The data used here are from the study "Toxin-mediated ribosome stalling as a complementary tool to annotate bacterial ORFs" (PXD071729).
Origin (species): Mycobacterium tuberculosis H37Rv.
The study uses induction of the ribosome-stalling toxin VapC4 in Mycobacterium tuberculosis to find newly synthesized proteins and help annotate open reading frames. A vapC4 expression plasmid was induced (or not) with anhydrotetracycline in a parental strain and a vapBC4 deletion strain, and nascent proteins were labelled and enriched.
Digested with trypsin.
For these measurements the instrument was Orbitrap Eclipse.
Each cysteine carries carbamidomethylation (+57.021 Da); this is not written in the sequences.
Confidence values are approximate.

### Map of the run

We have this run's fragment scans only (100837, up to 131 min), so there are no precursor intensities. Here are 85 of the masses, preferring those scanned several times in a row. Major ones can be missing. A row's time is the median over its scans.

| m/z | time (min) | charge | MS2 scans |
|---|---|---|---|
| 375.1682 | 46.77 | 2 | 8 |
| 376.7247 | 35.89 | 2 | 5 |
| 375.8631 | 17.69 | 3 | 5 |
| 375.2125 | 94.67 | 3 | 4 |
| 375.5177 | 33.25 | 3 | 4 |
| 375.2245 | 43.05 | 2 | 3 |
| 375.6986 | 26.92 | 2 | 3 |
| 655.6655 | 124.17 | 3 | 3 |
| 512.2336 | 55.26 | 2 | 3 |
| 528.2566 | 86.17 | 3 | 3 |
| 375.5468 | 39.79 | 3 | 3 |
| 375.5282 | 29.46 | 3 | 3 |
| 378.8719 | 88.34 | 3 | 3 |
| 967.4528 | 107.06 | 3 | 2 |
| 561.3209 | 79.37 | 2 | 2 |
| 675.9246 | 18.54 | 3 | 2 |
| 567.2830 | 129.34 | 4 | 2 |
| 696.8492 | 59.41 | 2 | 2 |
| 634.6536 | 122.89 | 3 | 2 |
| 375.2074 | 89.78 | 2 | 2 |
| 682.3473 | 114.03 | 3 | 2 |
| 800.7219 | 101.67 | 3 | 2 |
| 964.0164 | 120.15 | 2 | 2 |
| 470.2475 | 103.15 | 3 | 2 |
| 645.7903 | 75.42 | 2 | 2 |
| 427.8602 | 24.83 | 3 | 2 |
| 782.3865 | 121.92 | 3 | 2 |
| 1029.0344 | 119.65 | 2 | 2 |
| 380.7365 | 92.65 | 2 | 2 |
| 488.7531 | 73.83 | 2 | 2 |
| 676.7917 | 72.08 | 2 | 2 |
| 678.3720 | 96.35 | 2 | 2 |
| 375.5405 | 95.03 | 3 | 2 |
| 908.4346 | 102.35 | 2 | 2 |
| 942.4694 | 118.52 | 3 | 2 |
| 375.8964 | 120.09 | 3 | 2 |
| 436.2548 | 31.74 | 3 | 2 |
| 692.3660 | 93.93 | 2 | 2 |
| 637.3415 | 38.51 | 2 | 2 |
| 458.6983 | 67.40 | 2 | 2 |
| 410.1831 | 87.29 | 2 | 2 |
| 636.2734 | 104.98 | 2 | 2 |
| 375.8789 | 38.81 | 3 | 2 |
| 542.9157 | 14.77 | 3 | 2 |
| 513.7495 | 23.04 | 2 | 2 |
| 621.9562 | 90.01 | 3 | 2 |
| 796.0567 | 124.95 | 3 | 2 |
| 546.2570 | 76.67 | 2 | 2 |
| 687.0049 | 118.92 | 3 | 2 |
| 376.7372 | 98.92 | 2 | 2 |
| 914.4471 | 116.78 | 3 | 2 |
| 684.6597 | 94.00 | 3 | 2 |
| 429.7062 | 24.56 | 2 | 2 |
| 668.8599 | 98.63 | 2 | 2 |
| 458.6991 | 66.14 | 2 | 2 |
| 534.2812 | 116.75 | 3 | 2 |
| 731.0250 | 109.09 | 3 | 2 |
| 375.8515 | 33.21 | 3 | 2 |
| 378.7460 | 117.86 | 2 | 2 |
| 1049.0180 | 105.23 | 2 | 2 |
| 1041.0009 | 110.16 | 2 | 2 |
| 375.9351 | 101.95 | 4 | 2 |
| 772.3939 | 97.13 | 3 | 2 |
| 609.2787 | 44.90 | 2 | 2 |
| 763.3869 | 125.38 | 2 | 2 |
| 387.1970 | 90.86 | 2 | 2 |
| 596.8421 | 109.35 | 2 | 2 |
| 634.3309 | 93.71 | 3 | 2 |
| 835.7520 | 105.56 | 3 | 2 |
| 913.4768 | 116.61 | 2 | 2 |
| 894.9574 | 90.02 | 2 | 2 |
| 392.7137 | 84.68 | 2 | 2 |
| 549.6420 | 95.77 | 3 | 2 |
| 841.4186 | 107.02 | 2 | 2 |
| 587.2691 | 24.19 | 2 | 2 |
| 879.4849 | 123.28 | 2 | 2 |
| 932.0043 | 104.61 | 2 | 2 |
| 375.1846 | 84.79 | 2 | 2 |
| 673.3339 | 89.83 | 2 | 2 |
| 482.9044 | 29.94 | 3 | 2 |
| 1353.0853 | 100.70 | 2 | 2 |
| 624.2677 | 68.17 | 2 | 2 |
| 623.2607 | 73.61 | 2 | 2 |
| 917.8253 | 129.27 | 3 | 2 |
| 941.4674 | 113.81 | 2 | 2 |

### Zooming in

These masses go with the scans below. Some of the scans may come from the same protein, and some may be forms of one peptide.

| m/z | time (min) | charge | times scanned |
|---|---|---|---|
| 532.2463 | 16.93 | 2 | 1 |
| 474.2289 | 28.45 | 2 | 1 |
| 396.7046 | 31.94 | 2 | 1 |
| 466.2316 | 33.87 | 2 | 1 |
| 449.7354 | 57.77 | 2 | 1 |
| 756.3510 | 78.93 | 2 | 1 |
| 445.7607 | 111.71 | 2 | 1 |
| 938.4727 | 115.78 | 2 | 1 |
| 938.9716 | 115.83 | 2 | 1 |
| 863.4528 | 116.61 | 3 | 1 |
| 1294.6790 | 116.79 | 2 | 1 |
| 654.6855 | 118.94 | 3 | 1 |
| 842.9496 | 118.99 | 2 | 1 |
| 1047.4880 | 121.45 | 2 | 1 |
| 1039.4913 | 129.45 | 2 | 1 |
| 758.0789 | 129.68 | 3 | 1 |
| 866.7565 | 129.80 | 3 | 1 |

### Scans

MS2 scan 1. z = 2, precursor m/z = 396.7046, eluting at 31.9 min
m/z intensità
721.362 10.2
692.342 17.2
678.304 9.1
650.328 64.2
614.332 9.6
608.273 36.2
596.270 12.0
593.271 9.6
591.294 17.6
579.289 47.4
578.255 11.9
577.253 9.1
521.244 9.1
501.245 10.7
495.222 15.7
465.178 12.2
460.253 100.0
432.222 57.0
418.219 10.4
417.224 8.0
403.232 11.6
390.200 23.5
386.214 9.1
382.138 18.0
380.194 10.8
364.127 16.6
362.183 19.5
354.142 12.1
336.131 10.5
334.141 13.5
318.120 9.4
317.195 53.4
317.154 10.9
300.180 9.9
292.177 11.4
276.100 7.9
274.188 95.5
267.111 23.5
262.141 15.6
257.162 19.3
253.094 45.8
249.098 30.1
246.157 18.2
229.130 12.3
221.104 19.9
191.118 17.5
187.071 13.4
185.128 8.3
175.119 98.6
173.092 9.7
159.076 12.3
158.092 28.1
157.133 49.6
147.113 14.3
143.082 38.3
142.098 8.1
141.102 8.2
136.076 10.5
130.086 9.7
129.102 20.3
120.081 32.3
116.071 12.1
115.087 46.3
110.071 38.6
Peptide matches:
#1 AAAFDAAR	very high, 99%
From: a variant or close relative of Molybdopterin synthase catalytic subunit 1 (moaE1, P9WJR3)
Identified fragments: 115.09 is a2; 120.08 is imm F; 143.08 is b2; 158.09 is y1-NH3; 175.12 is y1; 229.13 is y2-NH3; 246.16 is y2; 317.15 is y6-NH3++; 317.20 is y3; 334.14 is internal AFD; 432.22 is y4; 579.29 is y5; 650.33 is y6; 721.36 is y7

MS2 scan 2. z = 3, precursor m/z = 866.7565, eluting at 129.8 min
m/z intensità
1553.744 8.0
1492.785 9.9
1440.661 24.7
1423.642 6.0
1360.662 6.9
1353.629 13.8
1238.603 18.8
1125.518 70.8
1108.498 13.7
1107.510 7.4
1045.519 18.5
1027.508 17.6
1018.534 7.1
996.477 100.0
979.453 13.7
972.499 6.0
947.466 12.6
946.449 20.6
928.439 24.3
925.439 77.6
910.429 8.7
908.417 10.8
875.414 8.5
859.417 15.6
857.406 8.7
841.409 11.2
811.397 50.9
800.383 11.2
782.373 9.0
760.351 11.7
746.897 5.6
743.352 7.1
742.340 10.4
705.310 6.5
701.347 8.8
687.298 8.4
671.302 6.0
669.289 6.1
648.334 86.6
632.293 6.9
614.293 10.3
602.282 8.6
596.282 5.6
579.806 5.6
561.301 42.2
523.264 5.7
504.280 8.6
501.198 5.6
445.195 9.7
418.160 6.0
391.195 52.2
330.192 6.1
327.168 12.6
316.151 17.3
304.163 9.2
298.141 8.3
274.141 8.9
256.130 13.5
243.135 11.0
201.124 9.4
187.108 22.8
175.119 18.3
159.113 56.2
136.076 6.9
Peptide matches:
#1 SVSASGDTLGAVISDLEANYSGISER	very high, 99%
From: Sulfur carrier protein CysO (cysO, P9WP33)
Identified fragments: 136.08 is imm Y; 159.11 is a2; 175.12 is y1; 187.11 is b2; 201.12 is internal IS; 243.14 is internal LE; 256.13 is b3-H2O; 274.14 is b3; 298.14 is internal ISD-H2O; 304.16 is y2; 316.15 is internal ISD; 327.17 is b4-H2O; 391.20 is y3; 445.20 is internal SDLE; 504.28 is y4; 561.30 is y5; 648.33 is y6; 687.30 is b8-H2O; 705.31 is b8; 800.38 is b9-H2O; 811.40 is y7; 857.41 is b10-H2O; 875.41 is b10; 908.42 is y8-NH3; 925.44 is y8; 928.44 is b11-H2O; 946.45 is b11; 979.45 is y9-NH3; 996.48 is y9; 1027.51 is b12-H2O; 1045.52 is b12; 1107.51 is y10-H2O; 1108.50 is y10-NH3; 1125.52 is y10; 1238.60 is y11; 1353.63 is y12; 1360.66 is b15; 1423.64 is y13-NH3; 1440.66 is y13; 1553.74 is y14

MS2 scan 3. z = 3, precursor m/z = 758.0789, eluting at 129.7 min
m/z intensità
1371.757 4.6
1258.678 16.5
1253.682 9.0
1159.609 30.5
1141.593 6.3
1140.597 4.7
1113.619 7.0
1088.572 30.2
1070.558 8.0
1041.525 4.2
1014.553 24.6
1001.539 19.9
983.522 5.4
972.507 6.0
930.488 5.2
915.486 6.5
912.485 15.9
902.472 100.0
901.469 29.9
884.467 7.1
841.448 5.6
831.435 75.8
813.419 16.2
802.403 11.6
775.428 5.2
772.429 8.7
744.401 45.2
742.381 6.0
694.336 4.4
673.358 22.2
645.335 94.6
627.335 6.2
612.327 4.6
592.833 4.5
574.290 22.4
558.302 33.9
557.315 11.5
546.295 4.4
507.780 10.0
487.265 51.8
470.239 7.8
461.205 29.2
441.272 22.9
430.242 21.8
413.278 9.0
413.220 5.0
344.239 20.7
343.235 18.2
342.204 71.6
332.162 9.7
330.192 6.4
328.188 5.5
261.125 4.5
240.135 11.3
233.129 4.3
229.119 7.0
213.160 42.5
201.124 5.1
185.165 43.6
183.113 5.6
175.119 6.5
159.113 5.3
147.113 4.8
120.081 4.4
Peptide matches:
#1 IVEVPYAEIVASVASVSAGPGTR	very high, 99%
From: Propanal dehydrogenase (CoA-propanoylating) (hsaG, P9WQH3)
Identified fragments: 175.12 is y1; 185.17 is a2; 201.12 is internal VE-CO; 213.16 is b2; 229.12 is internal VE; 233.13 is internal PY-CO; 261.13 is internal PY; 328.19 is internal VEV; 332.16 is internal PYA; 342.20 is b3; 413.22 is y4-NH3; 413.28 is a4; 430.24 is y4; 441.27 is b4; 461.21 is internal PYAE; 470.24 is y5-NH3; 487.27 is y5; 558.30 is y6; 574.29 is internal PYAEI; 645.34 is y7; 673.36 is internal PYAEIV; 744.40 is y8; 772.43 is b7; 813.42 is y9-H2O; 831.44 is y9; 884.47 is y10-H2O; 901.47 is b8; 902.47 is y10; 983.52 is y11-H2O; 1001.54 is y11; 1014.55 is b9; 1070.56 is y12-H2O; 1088.57 is y12; 1113.62 is b10; 1141.59 is y13-H2O; 1159.61 is y13; 1253.68 is b12-H2O; 1258.68 is y14; 1371.76 is y15

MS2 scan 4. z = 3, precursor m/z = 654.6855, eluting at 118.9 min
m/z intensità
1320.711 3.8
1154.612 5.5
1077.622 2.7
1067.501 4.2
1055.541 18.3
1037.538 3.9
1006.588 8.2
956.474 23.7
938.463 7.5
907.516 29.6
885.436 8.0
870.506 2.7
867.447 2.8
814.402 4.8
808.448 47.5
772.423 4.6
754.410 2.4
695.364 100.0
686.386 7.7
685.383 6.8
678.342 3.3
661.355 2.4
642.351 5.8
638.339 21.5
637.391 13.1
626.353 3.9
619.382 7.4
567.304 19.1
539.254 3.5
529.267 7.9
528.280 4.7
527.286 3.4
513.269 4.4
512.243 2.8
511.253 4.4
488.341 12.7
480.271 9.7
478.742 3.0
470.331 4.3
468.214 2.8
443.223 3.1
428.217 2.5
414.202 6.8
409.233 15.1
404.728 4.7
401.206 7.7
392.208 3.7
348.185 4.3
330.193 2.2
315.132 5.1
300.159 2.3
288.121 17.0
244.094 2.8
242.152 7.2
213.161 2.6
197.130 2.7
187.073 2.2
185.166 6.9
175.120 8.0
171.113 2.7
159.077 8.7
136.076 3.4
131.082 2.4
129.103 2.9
Peptide matches:
#1 TGELQIGDAAVVIGASAPHR	very high, 99%
From: Molybdopterin synthase catalytic subunit 1 (moaE1, P9WJR3)
Identified fragments: 131.08 is a2; 159.08 is b2; 171.11 is internal IG; 175.12 is y1; 185.17 is internal VI-CO; 187.07 is internal GE; 213.16 is internal VI; 242.15 is internal LQ; 244.09 is internal GDA; 288.12 is b3; 300.16 is internal GEL; 315.13 is internal GDAA; 348.19 is y7++; 392.21 is y3-NH3; 401.21 is b4; 404.73 is y8++; 409.23 is y3; 414.20 is internal QIGD; 428.22 is internal GELQ; 480.27 is y4; 511.25 is b5-H2O; 512.24 is b5-NH3; 529.27 is b5; 567.30 is y5; 638.34 is y6; 642.35 is b6; 678.34 is y7-NH3; 695.36 is y7; 772.42 is y16-H2O++; 808.45 is y8; 814.40 is b8; 885.44 is b9; 907.52 is y9; 938.46 is b10-H2O; 956.47 is b10; 1006.59 is y10; 1037.54 is b11-H2O; 1055.54 is b11; 1077.62 is y11; 1154.61 is b12; 1320.71 is y14

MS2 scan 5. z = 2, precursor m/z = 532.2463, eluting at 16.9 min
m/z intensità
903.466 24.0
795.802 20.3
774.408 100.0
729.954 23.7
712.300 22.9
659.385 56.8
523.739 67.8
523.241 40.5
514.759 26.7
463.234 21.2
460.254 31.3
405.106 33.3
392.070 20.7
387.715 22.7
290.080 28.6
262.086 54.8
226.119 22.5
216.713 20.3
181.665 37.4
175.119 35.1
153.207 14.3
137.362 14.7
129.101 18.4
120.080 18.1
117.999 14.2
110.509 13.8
Peptide matches:
#1 CEDKAEGVR	very high, 99%
From: Molybdopterin synthase catalytic subunit 1 (moaE1, P9WJR3)
Identified fragments: 175.12 is y1; 262.09 is a2; 290.08 is b2; 387.72 is y7++; 405.11 is b3; 460.25 is y4; 523.24 is parent-H2O++; 523.74 is parent-NH3++; 659.39 is y6; 774.41 is y7; 903.47 is y8

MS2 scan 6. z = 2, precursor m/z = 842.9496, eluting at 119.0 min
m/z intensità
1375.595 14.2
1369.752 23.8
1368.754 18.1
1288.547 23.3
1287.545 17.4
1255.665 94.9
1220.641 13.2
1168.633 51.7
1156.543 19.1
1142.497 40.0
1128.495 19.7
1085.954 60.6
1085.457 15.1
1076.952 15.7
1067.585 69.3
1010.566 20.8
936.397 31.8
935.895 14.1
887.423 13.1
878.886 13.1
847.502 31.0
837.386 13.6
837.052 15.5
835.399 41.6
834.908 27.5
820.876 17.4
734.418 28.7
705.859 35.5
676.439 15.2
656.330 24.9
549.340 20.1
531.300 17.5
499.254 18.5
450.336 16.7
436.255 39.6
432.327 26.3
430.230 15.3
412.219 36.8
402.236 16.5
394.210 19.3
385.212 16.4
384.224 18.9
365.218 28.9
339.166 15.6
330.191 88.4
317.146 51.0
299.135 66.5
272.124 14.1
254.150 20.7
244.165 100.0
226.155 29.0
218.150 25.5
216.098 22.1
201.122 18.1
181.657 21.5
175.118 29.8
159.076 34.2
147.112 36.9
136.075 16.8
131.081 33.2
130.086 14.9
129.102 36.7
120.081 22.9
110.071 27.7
Peptide matches:
#1 SAGTLSTGYLNALAFAK	very high, 99%
From: Broad-specificity linear acyl-CoA dehydrogenase FadE5 (fadE15, O53158)
Identified fragments: 120.08 is imm F; 129.10 is y1-H2O; 130.09 is y1-NH3; 131.08 is a2; 136.08 is imm Y; 147.11 is y1; 159.08 is b2; 201.12 is y2-NH3; 216.10 is b3; 218.15 is y2; 299.14 is b4-H2O; 317.15 is b4; 365.22 is y3; 402.24 is a5; 412.22 is b5-H2O; 430.23 is b5; 436.26 is y4; 499.25 is b6-H2O; 549.34 is y5; 734.42 is y7; 847.50 is y8; 1010.57 is y9; 1067.59 is y10; 1168.63 is y11; 1255.67 is y12; 1368.75 is y13; 1369.75 is y13 isotope

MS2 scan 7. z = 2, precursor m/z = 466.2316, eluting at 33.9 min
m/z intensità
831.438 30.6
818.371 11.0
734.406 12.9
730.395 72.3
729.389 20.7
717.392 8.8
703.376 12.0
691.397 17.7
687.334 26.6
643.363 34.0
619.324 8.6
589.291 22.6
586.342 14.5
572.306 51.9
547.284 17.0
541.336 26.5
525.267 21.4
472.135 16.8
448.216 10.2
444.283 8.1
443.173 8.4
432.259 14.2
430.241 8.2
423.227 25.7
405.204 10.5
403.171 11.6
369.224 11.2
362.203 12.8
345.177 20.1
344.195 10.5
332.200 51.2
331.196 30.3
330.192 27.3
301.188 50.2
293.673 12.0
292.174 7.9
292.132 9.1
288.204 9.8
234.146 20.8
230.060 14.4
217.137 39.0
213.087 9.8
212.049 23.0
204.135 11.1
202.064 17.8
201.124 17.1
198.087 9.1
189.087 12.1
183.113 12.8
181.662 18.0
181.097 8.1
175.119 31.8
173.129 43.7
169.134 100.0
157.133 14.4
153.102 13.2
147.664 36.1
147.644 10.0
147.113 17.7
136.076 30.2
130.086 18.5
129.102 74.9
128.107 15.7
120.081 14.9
Peptide matches:
#1 LMDPSSPGK	very high, 99%
From: Sulfur carrier protein CysO (cysO, P9WP33)
Identified fragments: 129.10 is y1-H2O; 130.09 is y1-NH3; 147.11 is y1; 204.14 is y2; 217.14 is a2; 301.19 is y3; 572.31 is y6; 687.33 is y7; 818.37 is y8

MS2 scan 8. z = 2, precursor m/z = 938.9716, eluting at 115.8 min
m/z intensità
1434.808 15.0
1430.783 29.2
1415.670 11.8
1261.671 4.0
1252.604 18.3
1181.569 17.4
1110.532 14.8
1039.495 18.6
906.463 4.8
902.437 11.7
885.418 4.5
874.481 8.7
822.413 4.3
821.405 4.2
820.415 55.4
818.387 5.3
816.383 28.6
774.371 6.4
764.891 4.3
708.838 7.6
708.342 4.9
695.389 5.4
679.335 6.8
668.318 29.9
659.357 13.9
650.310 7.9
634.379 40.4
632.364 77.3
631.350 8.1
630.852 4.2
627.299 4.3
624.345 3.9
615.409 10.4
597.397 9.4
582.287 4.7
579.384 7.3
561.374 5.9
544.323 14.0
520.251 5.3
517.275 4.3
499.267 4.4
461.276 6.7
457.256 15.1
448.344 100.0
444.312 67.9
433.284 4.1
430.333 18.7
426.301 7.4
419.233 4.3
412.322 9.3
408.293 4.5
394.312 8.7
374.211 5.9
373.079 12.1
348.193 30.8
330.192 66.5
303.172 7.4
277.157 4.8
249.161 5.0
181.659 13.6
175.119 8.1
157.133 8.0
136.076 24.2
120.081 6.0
Peptide matches:
#1 ALYLYAAAHQDDAVAQR via the M+1 peak	very high, 99%
From: Broad-specificity linear acyl-CoA dehydrogenase FadE5 (fadE15, O53158)
Identified fragments: 136.08 is imm Y; 157.13 is a2; 175.12 is y1; 348.19 is b3; 374.21 is y3; 419.23 is internal LYAA; 433.28 is a4; 461.28 is b4; 520.25 is y9++; 544.32 is y5; 582.29 is y11-H2O++; 624.35 is b5; 659.36 is y6; 708.34 is y13++; 708.84 is y13++ isotope; 764.89 is y14++; 774.37 is y7; 885.42 is y8-NH3; 902.44 is y8; 1039.50 is y9; 1110.53 is y10; 1181.57 is y11; 1252.60 is y12; 1415.67 is y13

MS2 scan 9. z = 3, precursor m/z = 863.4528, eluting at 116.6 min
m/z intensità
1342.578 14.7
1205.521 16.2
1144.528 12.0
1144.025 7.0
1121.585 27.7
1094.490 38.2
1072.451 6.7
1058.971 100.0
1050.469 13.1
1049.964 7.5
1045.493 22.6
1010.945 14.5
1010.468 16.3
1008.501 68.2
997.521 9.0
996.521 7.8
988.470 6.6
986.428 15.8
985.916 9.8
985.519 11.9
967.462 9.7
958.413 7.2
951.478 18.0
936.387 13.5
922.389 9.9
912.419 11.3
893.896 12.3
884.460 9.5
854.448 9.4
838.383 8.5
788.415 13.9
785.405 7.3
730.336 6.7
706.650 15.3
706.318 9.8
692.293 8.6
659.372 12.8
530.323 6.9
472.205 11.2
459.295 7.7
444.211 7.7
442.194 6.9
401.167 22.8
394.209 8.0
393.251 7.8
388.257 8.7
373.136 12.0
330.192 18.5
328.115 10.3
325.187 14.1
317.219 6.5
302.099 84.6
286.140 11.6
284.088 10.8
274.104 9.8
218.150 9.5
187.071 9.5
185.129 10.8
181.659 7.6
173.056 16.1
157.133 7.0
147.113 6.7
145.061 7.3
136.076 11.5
Peptide matches:
#1 LAESSPSIVTPLNSAIGYEEAAAVAK	very high, 99%
From: Fumarate hydratase class II (fumC, P9WN93)
Identified fragments: 136.08 is imm Y; 147.11 is y1; 157.13 is a2; 185.13 is b2; 218.15 is y2; 317.22 is y3; 325.19 is internal PLN; 330.19 is y7++; 388.26 is y4; 459.30 is y5; 659.37 is y7; 785.41 is b8; 788.42 is y8; 951.48 is y9; 985.52 is b10; 1008.50 is y10; 1121.59 is y11
Another precursor seems to contribute: DGEVAPSEQGYLHCGPCGSGHFVK/3 at m/z 863.38, with 173.06 is b2; 302.10 is b3; 393.25 is y3; 401.17 is b4; 472.21 is b5; 988.47 is y9; 1045.49 is y10; 1205.52 is y11; 1342.58 is y12

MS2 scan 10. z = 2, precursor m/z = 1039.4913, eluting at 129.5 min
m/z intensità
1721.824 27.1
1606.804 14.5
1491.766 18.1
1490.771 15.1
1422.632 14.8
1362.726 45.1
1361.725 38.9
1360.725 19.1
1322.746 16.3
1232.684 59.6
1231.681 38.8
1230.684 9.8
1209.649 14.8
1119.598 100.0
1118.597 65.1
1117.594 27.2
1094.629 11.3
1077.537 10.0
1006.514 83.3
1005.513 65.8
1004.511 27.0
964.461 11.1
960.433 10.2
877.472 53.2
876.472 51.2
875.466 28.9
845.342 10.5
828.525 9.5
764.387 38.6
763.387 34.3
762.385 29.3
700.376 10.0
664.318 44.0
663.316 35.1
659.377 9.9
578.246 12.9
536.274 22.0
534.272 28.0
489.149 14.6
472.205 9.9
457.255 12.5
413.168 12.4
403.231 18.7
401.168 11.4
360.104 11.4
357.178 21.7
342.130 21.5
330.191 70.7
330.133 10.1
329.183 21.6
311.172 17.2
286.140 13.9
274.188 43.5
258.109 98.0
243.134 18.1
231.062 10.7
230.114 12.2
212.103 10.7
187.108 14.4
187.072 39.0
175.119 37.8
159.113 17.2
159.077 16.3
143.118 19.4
Peptide matches:
#1 SVIENIDDDIMRVPEDAF	high, 90%
From: Broad-specificity linear acyl-CoA dehydrogenase FadE5 (fadE15, O53158)
Identified fragments: 159.11 is a2; 187.11 is b2; 578.25 is y5; 964.46 is y8; 1077.54 is y9; 1422.63 is y12
Another precursor seems to contribute: ADAVDDEELLELVEMEVR/2 at m/z 1038.00, with 175.12 is y1; 187.07 is b2; 258.11 is b3; 274.19 is y2; 357.18 is b4; 403.23 is y3; 472.21 is b5; 534.27 is y4; 663.32 is y5; 762.39 is y6; 875.47 is y7; 1004.51 is y8; 1117.59 is y9; 1230.68 is y10

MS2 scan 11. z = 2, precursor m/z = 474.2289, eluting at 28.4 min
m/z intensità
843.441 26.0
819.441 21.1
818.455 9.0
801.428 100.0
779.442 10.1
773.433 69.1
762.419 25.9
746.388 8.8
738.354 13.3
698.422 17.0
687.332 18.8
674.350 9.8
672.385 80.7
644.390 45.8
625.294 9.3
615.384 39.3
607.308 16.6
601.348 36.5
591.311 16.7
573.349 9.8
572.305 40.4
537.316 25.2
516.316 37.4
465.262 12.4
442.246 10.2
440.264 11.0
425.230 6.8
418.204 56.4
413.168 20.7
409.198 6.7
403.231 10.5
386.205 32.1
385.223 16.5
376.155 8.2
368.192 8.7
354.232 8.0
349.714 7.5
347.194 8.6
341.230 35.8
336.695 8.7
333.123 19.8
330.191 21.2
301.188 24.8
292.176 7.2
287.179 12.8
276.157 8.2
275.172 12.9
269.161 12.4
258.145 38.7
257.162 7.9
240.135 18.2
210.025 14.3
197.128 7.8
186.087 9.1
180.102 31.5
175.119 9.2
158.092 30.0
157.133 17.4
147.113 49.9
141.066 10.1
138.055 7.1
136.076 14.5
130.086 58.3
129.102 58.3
Relative to scan 7, this peptide measures about 15.99 Da heavier. The peaks in common include that scan's y1, y3, y6 and y7.
Peptide matches:
#1 LM(+15.99)DPSSPGK	high, 90%
From: Sulfur carrier protein CysO (cysO, P9WP33)
Identified fragments: 129.10 is y1-H2O; 130.09 is y1-NH3; 147.11 is y1; 197.13 is b2-CH4SO; 301.19 is y3; 376.16 is b3; 572.31 is y6; 687.33 is y7
Another precursor seems to contribute: NAM(+15.99)VLQQK/2 at m/z 474.25, with 186.09 is b2; 275.17 is y2; 333.12 is b3; 403.23 is y3; 516.32 is y4; 615.38 is y5; 762.42 is y6

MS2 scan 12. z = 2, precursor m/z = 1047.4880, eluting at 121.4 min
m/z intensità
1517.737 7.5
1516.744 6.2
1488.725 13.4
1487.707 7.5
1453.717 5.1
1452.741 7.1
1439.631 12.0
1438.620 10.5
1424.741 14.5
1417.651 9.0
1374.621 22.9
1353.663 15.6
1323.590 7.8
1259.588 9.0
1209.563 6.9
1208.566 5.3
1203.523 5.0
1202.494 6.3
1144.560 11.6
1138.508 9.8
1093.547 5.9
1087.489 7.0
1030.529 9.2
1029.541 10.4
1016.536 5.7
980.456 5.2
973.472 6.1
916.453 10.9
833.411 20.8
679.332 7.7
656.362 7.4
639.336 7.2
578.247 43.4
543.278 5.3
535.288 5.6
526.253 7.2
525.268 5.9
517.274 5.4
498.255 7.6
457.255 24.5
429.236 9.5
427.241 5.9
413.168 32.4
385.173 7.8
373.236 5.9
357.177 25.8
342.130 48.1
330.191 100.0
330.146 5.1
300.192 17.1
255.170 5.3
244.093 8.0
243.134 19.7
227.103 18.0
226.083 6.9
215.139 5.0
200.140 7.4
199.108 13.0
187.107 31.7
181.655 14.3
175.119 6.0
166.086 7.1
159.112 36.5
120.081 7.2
Relative to scan 10, the neutral mass is about 15.99 Da heavier. Recurring here: scan 10's b2 and y5. Shifted by that mass: scan 10's y8 to 980.46, y9 to 1093.55, y12 to 1438.62.
Peptide matches:
#1 SVIENIDDDIM(+15.99)RVPEDAF	very high, 99%
From: Broad-specificity linear acyl-CoA dehydrogenase FadE5 (fadE15, O53158)
Identified fragments: 120.08 is imm F; 159.11 is a2; 166.09 is y1; 187.11 is b2; 300.19 is b3; 342.13 is internal PED; 357.18 is internal IEN; 413.17 is internal PEDA; 429.24 is b4; 525.27 is b5-H2O; 526.25 is b5-NH3; 543.28 is b5; 578.25 is y5; 639.34 is b6-NH3; 656.36 is b6; 833.41 is y7; 916.45 is y8-CH4SO; 980.46 is y8; 1029.54 is y9-CH4SO; 1093.55 is y9; 1144.56 is y10-CH4SO; 1208.57 is y10; 1209.56 is y10 isotope; 1259.59 is y11-CH4SO; 1323.59 is y11; 1353.66 is b12-CH4SO; 1374.62 is y12-CH4SO; 1417.65 is b12; 1438.62 is y12; 1439.63 is y12 isotope; 1452.74 is b13-CH4SO; 1487.71 is y13-CH4SO; 1516.74 is b13; 1517.74 is b13 isotope

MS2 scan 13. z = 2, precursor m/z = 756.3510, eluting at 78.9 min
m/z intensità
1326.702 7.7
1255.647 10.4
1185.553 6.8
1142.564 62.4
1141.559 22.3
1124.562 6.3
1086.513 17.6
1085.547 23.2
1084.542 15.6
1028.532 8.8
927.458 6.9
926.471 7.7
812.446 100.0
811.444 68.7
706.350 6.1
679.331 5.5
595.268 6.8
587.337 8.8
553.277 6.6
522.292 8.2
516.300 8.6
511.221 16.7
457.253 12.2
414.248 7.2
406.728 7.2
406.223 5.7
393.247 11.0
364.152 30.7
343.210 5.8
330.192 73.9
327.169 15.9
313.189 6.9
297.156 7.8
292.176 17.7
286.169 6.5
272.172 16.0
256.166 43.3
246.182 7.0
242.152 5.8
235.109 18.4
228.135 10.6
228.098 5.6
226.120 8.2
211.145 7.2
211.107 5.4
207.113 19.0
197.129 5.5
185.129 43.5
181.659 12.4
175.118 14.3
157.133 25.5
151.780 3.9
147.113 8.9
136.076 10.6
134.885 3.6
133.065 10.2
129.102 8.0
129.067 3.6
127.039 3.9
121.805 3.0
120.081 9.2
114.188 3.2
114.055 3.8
Peptide matches:
#1 (+42.01)-ANVVAEGAYPYCR	high, 90%
From: Molybdopterin synthase catalytic subunit 1 (moaE1, P9WJR3)
Identified fragments: 114.06 is b1; 136.08 is imm Y; 175.12 is y1; 228.10 is b2; 327.17 is b3; 595.27 is y4; 1185.55 is y10
Another precursor seems to contribute: LAALGGTDPQATAAPR/2 at m/z 755.41, with 185.13 is b2; 256.17 is b3; 272.17 is y2; 343.21 is y3; 414.25 is y4; 811.44 is y8; 926.47 is y9; 1084.54 is y11; 1141.56 is y12

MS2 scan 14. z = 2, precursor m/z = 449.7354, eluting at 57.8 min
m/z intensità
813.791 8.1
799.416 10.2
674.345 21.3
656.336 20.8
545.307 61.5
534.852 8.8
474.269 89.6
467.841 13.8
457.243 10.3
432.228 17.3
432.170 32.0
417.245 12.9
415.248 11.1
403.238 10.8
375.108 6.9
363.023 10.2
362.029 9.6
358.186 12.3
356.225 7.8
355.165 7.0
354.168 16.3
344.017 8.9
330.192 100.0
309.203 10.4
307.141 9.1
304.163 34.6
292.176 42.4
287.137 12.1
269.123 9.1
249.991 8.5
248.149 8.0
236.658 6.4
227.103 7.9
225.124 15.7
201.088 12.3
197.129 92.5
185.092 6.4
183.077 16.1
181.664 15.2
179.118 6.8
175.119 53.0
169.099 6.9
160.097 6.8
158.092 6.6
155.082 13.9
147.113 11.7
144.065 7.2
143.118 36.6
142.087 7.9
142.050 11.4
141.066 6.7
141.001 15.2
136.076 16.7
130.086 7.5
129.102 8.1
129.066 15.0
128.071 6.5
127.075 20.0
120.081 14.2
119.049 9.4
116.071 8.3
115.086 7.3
Peptide matches:
#1 (-17.03)-QIEAGIER	very high, 99%
From: Fumarate hydratase class II (fumC, P9WN93)
Identified fragments: 129.07 is internal AG; 158.09 is y1-NH3; 175.12 is y1; 183.08 is internal EA-H2O; 197.13 is a2; 201.09 is internal EA; 225.12 is b2; 287.14 is y2-NH3; 304.16 is y2; 354.17 is b3; 417.25 is y3; 457.24 is y4-NH3; 474.27 is y4; 545.31 is y5; 656.34 is y6-H2O; 674.35 is y6

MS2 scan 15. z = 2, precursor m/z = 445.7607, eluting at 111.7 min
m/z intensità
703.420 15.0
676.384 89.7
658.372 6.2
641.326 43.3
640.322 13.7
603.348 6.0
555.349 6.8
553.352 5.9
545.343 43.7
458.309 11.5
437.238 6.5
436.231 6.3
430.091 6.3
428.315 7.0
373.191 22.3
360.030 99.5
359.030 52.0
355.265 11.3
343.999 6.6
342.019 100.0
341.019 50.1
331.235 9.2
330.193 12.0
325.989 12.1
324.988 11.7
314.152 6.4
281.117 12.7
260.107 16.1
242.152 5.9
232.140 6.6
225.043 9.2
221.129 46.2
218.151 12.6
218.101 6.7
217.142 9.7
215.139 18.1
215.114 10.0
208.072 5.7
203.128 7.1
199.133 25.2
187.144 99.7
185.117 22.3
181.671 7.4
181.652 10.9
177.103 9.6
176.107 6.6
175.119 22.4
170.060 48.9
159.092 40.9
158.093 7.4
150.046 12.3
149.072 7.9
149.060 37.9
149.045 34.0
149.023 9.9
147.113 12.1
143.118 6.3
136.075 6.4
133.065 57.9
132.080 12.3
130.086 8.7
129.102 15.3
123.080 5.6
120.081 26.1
Peptide matches:
#1 TLMSIIGR	very high, 99%
From: Molybdopterin synthase catalytic subunit 1 (moaE1, P9WJR3)
Identified fragments: 158.09 is y1-NH3; 175.12 is y1; 187.14 is a2; 215.11 is y2-NH3; 215.14 is b2; 232.14 is y2; 458.31 is y4; 545.34 is y5; 658.37 is y6-H2O; 676.38 is y6

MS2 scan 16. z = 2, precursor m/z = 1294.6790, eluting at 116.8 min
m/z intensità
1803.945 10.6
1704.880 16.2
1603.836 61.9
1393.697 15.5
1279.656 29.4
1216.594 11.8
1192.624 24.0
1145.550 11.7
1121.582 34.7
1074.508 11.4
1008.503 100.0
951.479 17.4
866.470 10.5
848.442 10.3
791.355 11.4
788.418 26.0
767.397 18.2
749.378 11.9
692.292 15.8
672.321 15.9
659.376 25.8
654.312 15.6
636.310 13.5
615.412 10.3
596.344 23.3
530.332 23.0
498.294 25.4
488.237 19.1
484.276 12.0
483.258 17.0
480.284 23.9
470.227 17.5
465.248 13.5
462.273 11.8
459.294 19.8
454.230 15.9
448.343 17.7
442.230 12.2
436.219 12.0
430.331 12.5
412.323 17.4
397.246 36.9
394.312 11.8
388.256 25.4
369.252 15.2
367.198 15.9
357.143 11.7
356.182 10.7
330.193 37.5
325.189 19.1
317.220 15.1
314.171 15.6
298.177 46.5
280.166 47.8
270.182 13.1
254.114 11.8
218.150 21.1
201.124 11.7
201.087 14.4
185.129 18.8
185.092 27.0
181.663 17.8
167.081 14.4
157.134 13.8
The same neutral mass as scan 9, at another charge and at about the same time. The peaks in common include that scan's y3, y4, y5, y7, y8, y9, y10 and y11.
Peptide matches:
#1 LAESSPSIVTPLNSAIGYEEAAAVAK	very high, 99%
From: Fumarate hydratase class II (fumC, P9WN93)
Identified fragments: 157.13 is a2; 167.08 is internal SP-H2O; 185.09 is internal SP; 185.13 is b2; 201.09 is internal AE; 201.12 is y2-NH3; 218.15 is y2; 280.17 is internal PSI-H2O; 298.18 is internal PSI; 314.17 is b3; 317.22 is y3; 325.19 is internal PLN; 388.26 is y4; 397.25 is internal PSIV; 459.29 is y5; 470.23 is b5-H2O; 483.26 is internal PLNSA; 488.24 is b5; 498.29 is internal PSIVT; 530.33 is y6; 596.34 is internal PLNSAI; 654.31 is b7-H2O; 659.38 is y7; 672.32 is b7; 767.40 is b8-H2O; 788.42 is y8; 866.47 is b9-H2O; 951.48 is y9; 1008.50 is y10; 1121.58 is y11; 1192.62 is y12; 1279.66 is y13; 1393.70 is y14; 1603.84 is y16; 1704.88 is y17; 1803.95 is y18

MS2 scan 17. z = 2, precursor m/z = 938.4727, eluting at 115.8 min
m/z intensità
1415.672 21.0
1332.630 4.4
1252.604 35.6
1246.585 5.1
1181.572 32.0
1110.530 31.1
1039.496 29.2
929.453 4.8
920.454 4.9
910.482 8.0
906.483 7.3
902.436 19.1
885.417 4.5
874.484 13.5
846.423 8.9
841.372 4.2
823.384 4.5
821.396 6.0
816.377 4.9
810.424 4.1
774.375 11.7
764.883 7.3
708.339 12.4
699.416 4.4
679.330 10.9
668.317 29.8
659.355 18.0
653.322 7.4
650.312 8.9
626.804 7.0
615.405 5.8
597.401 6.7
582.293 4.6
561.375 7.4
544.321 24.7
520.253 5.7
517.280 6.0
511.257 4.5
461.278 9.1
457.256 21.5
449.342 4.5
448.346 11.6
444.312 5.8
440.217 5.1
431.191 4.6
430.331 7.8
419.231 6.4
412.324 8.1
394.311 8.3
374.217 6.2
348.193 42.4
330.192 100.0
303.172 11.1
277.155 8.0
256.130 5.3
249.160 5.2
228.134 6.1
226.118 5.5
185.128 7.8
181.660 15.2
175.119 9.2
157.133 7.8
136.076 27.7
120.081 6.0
Peptide matches:
#1 ALYLYAAAHQDDAVAQR	very high, 99%
From: Broad-specificity linear acyl-CoA dehydrogenase FadE5 (fadE15, O53158)
Identified fragments: 136.08 is imm Y; 157.13 is a2; 175.12 is y1; 185.13 is b2; 249.16 is internal LY-CO; 277.16 is internal LY; 348.19 is b3; 374.22 is y3; 419.23 is internal LYAA; 440.22 is internal YLY; 461.28 is b4; 511.26 is internal YLYA; 520.25 is y9++; 544.32 is y5; 626.80 is y12++; 659.36 is y6; 708.34 is y13++; 764.88 is y14++; 774.38 is y7; 846.42 is y15++; 885.42 is y8-NH3; 902.44 is y8; 1039.50 is y9; 1110.53 is y10; 1181.57 is y11; 1252.60 is y12; 1332.63 is b12; 1415.67 is y13

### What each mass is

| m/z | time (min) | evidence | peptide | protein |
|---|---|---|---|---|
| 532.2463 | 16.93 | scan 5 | CEDKAEGVR | moaE1 |
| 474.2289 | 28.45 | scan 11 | LM(+15.99)DPSSPGK | cysO |
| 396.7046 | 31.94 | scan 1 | AAAFDAAR | a variant or close relative of moaE1 |
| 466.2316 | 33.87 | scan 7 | LMDPSSPGK | cysO |
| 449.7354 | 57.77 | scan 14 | (-17.03)-QIEAGIER | fumC |
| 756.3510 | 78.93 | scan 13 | (+42.01)-ANVVAEGAYPYCR | moaE1 |
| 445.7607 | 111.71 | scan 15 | TLMSIIGR | moaE1 |
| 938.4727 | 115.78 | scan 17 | ALYLYAAAHQDDAVAQR | fadE15 |
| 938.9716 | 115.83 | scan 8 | ALYLYAAAHQDDAVAQR via the M+1 peak | fadE15 |
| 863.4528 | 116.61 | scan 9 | LAESSPSIVTPLNSAIGYEEAAAVAK | fumC |
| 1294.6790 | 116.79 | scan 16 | LAESSPSIVTPLNSAIGYEEAAAVAK | fumC |
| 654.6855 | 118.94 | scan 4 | TGELQIGDAAVVIGASAPHR | moaE1 |
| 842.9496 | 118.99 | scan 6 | SAGTLSTGYLNALAFAK | fadE15 |
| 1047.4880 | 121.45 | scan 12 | SVIENIDDDIM(+15.99)RVPEDAF | fadE15 |
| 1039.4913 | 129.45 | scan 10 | SVIENIDDDIMRVPEDAF | fadE15 |
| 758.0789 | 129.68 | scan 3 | IVEVPYAEIVASVASVSAGPGTR | hsaG |
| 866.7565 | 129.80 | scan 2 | SVSASGDTLGAVISDLEANYSGISER | cysO |

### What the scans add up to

- Scans 1, 4, 5, 13 and 15: 5 peptides of Molybdopterin synthase catalytic subunit 1 (moaE1, P9WJR3) or of its close relatives.
- Scans 2, 7 and 11: 2 peptides of Sulfur carrier protein CysO (cysO, P9WP33). These scans cover residues 20-54 of its 93 residues.
- Scans 6, 8, 10, 12 and 17: 3 peptides of Broad-specificity linear acyl-CoA dehydrogenase FadE5 (fadE15, O53158). These scans cover residues 308-324, 367-383 and 592-609 of its 609 residues.
- Scans 9, 14 and 16: 2 peptides of Fumarate hydratase class II (fumC, P9WN93). These scans cover residues 206-213 and 401-426 of its 474 residues.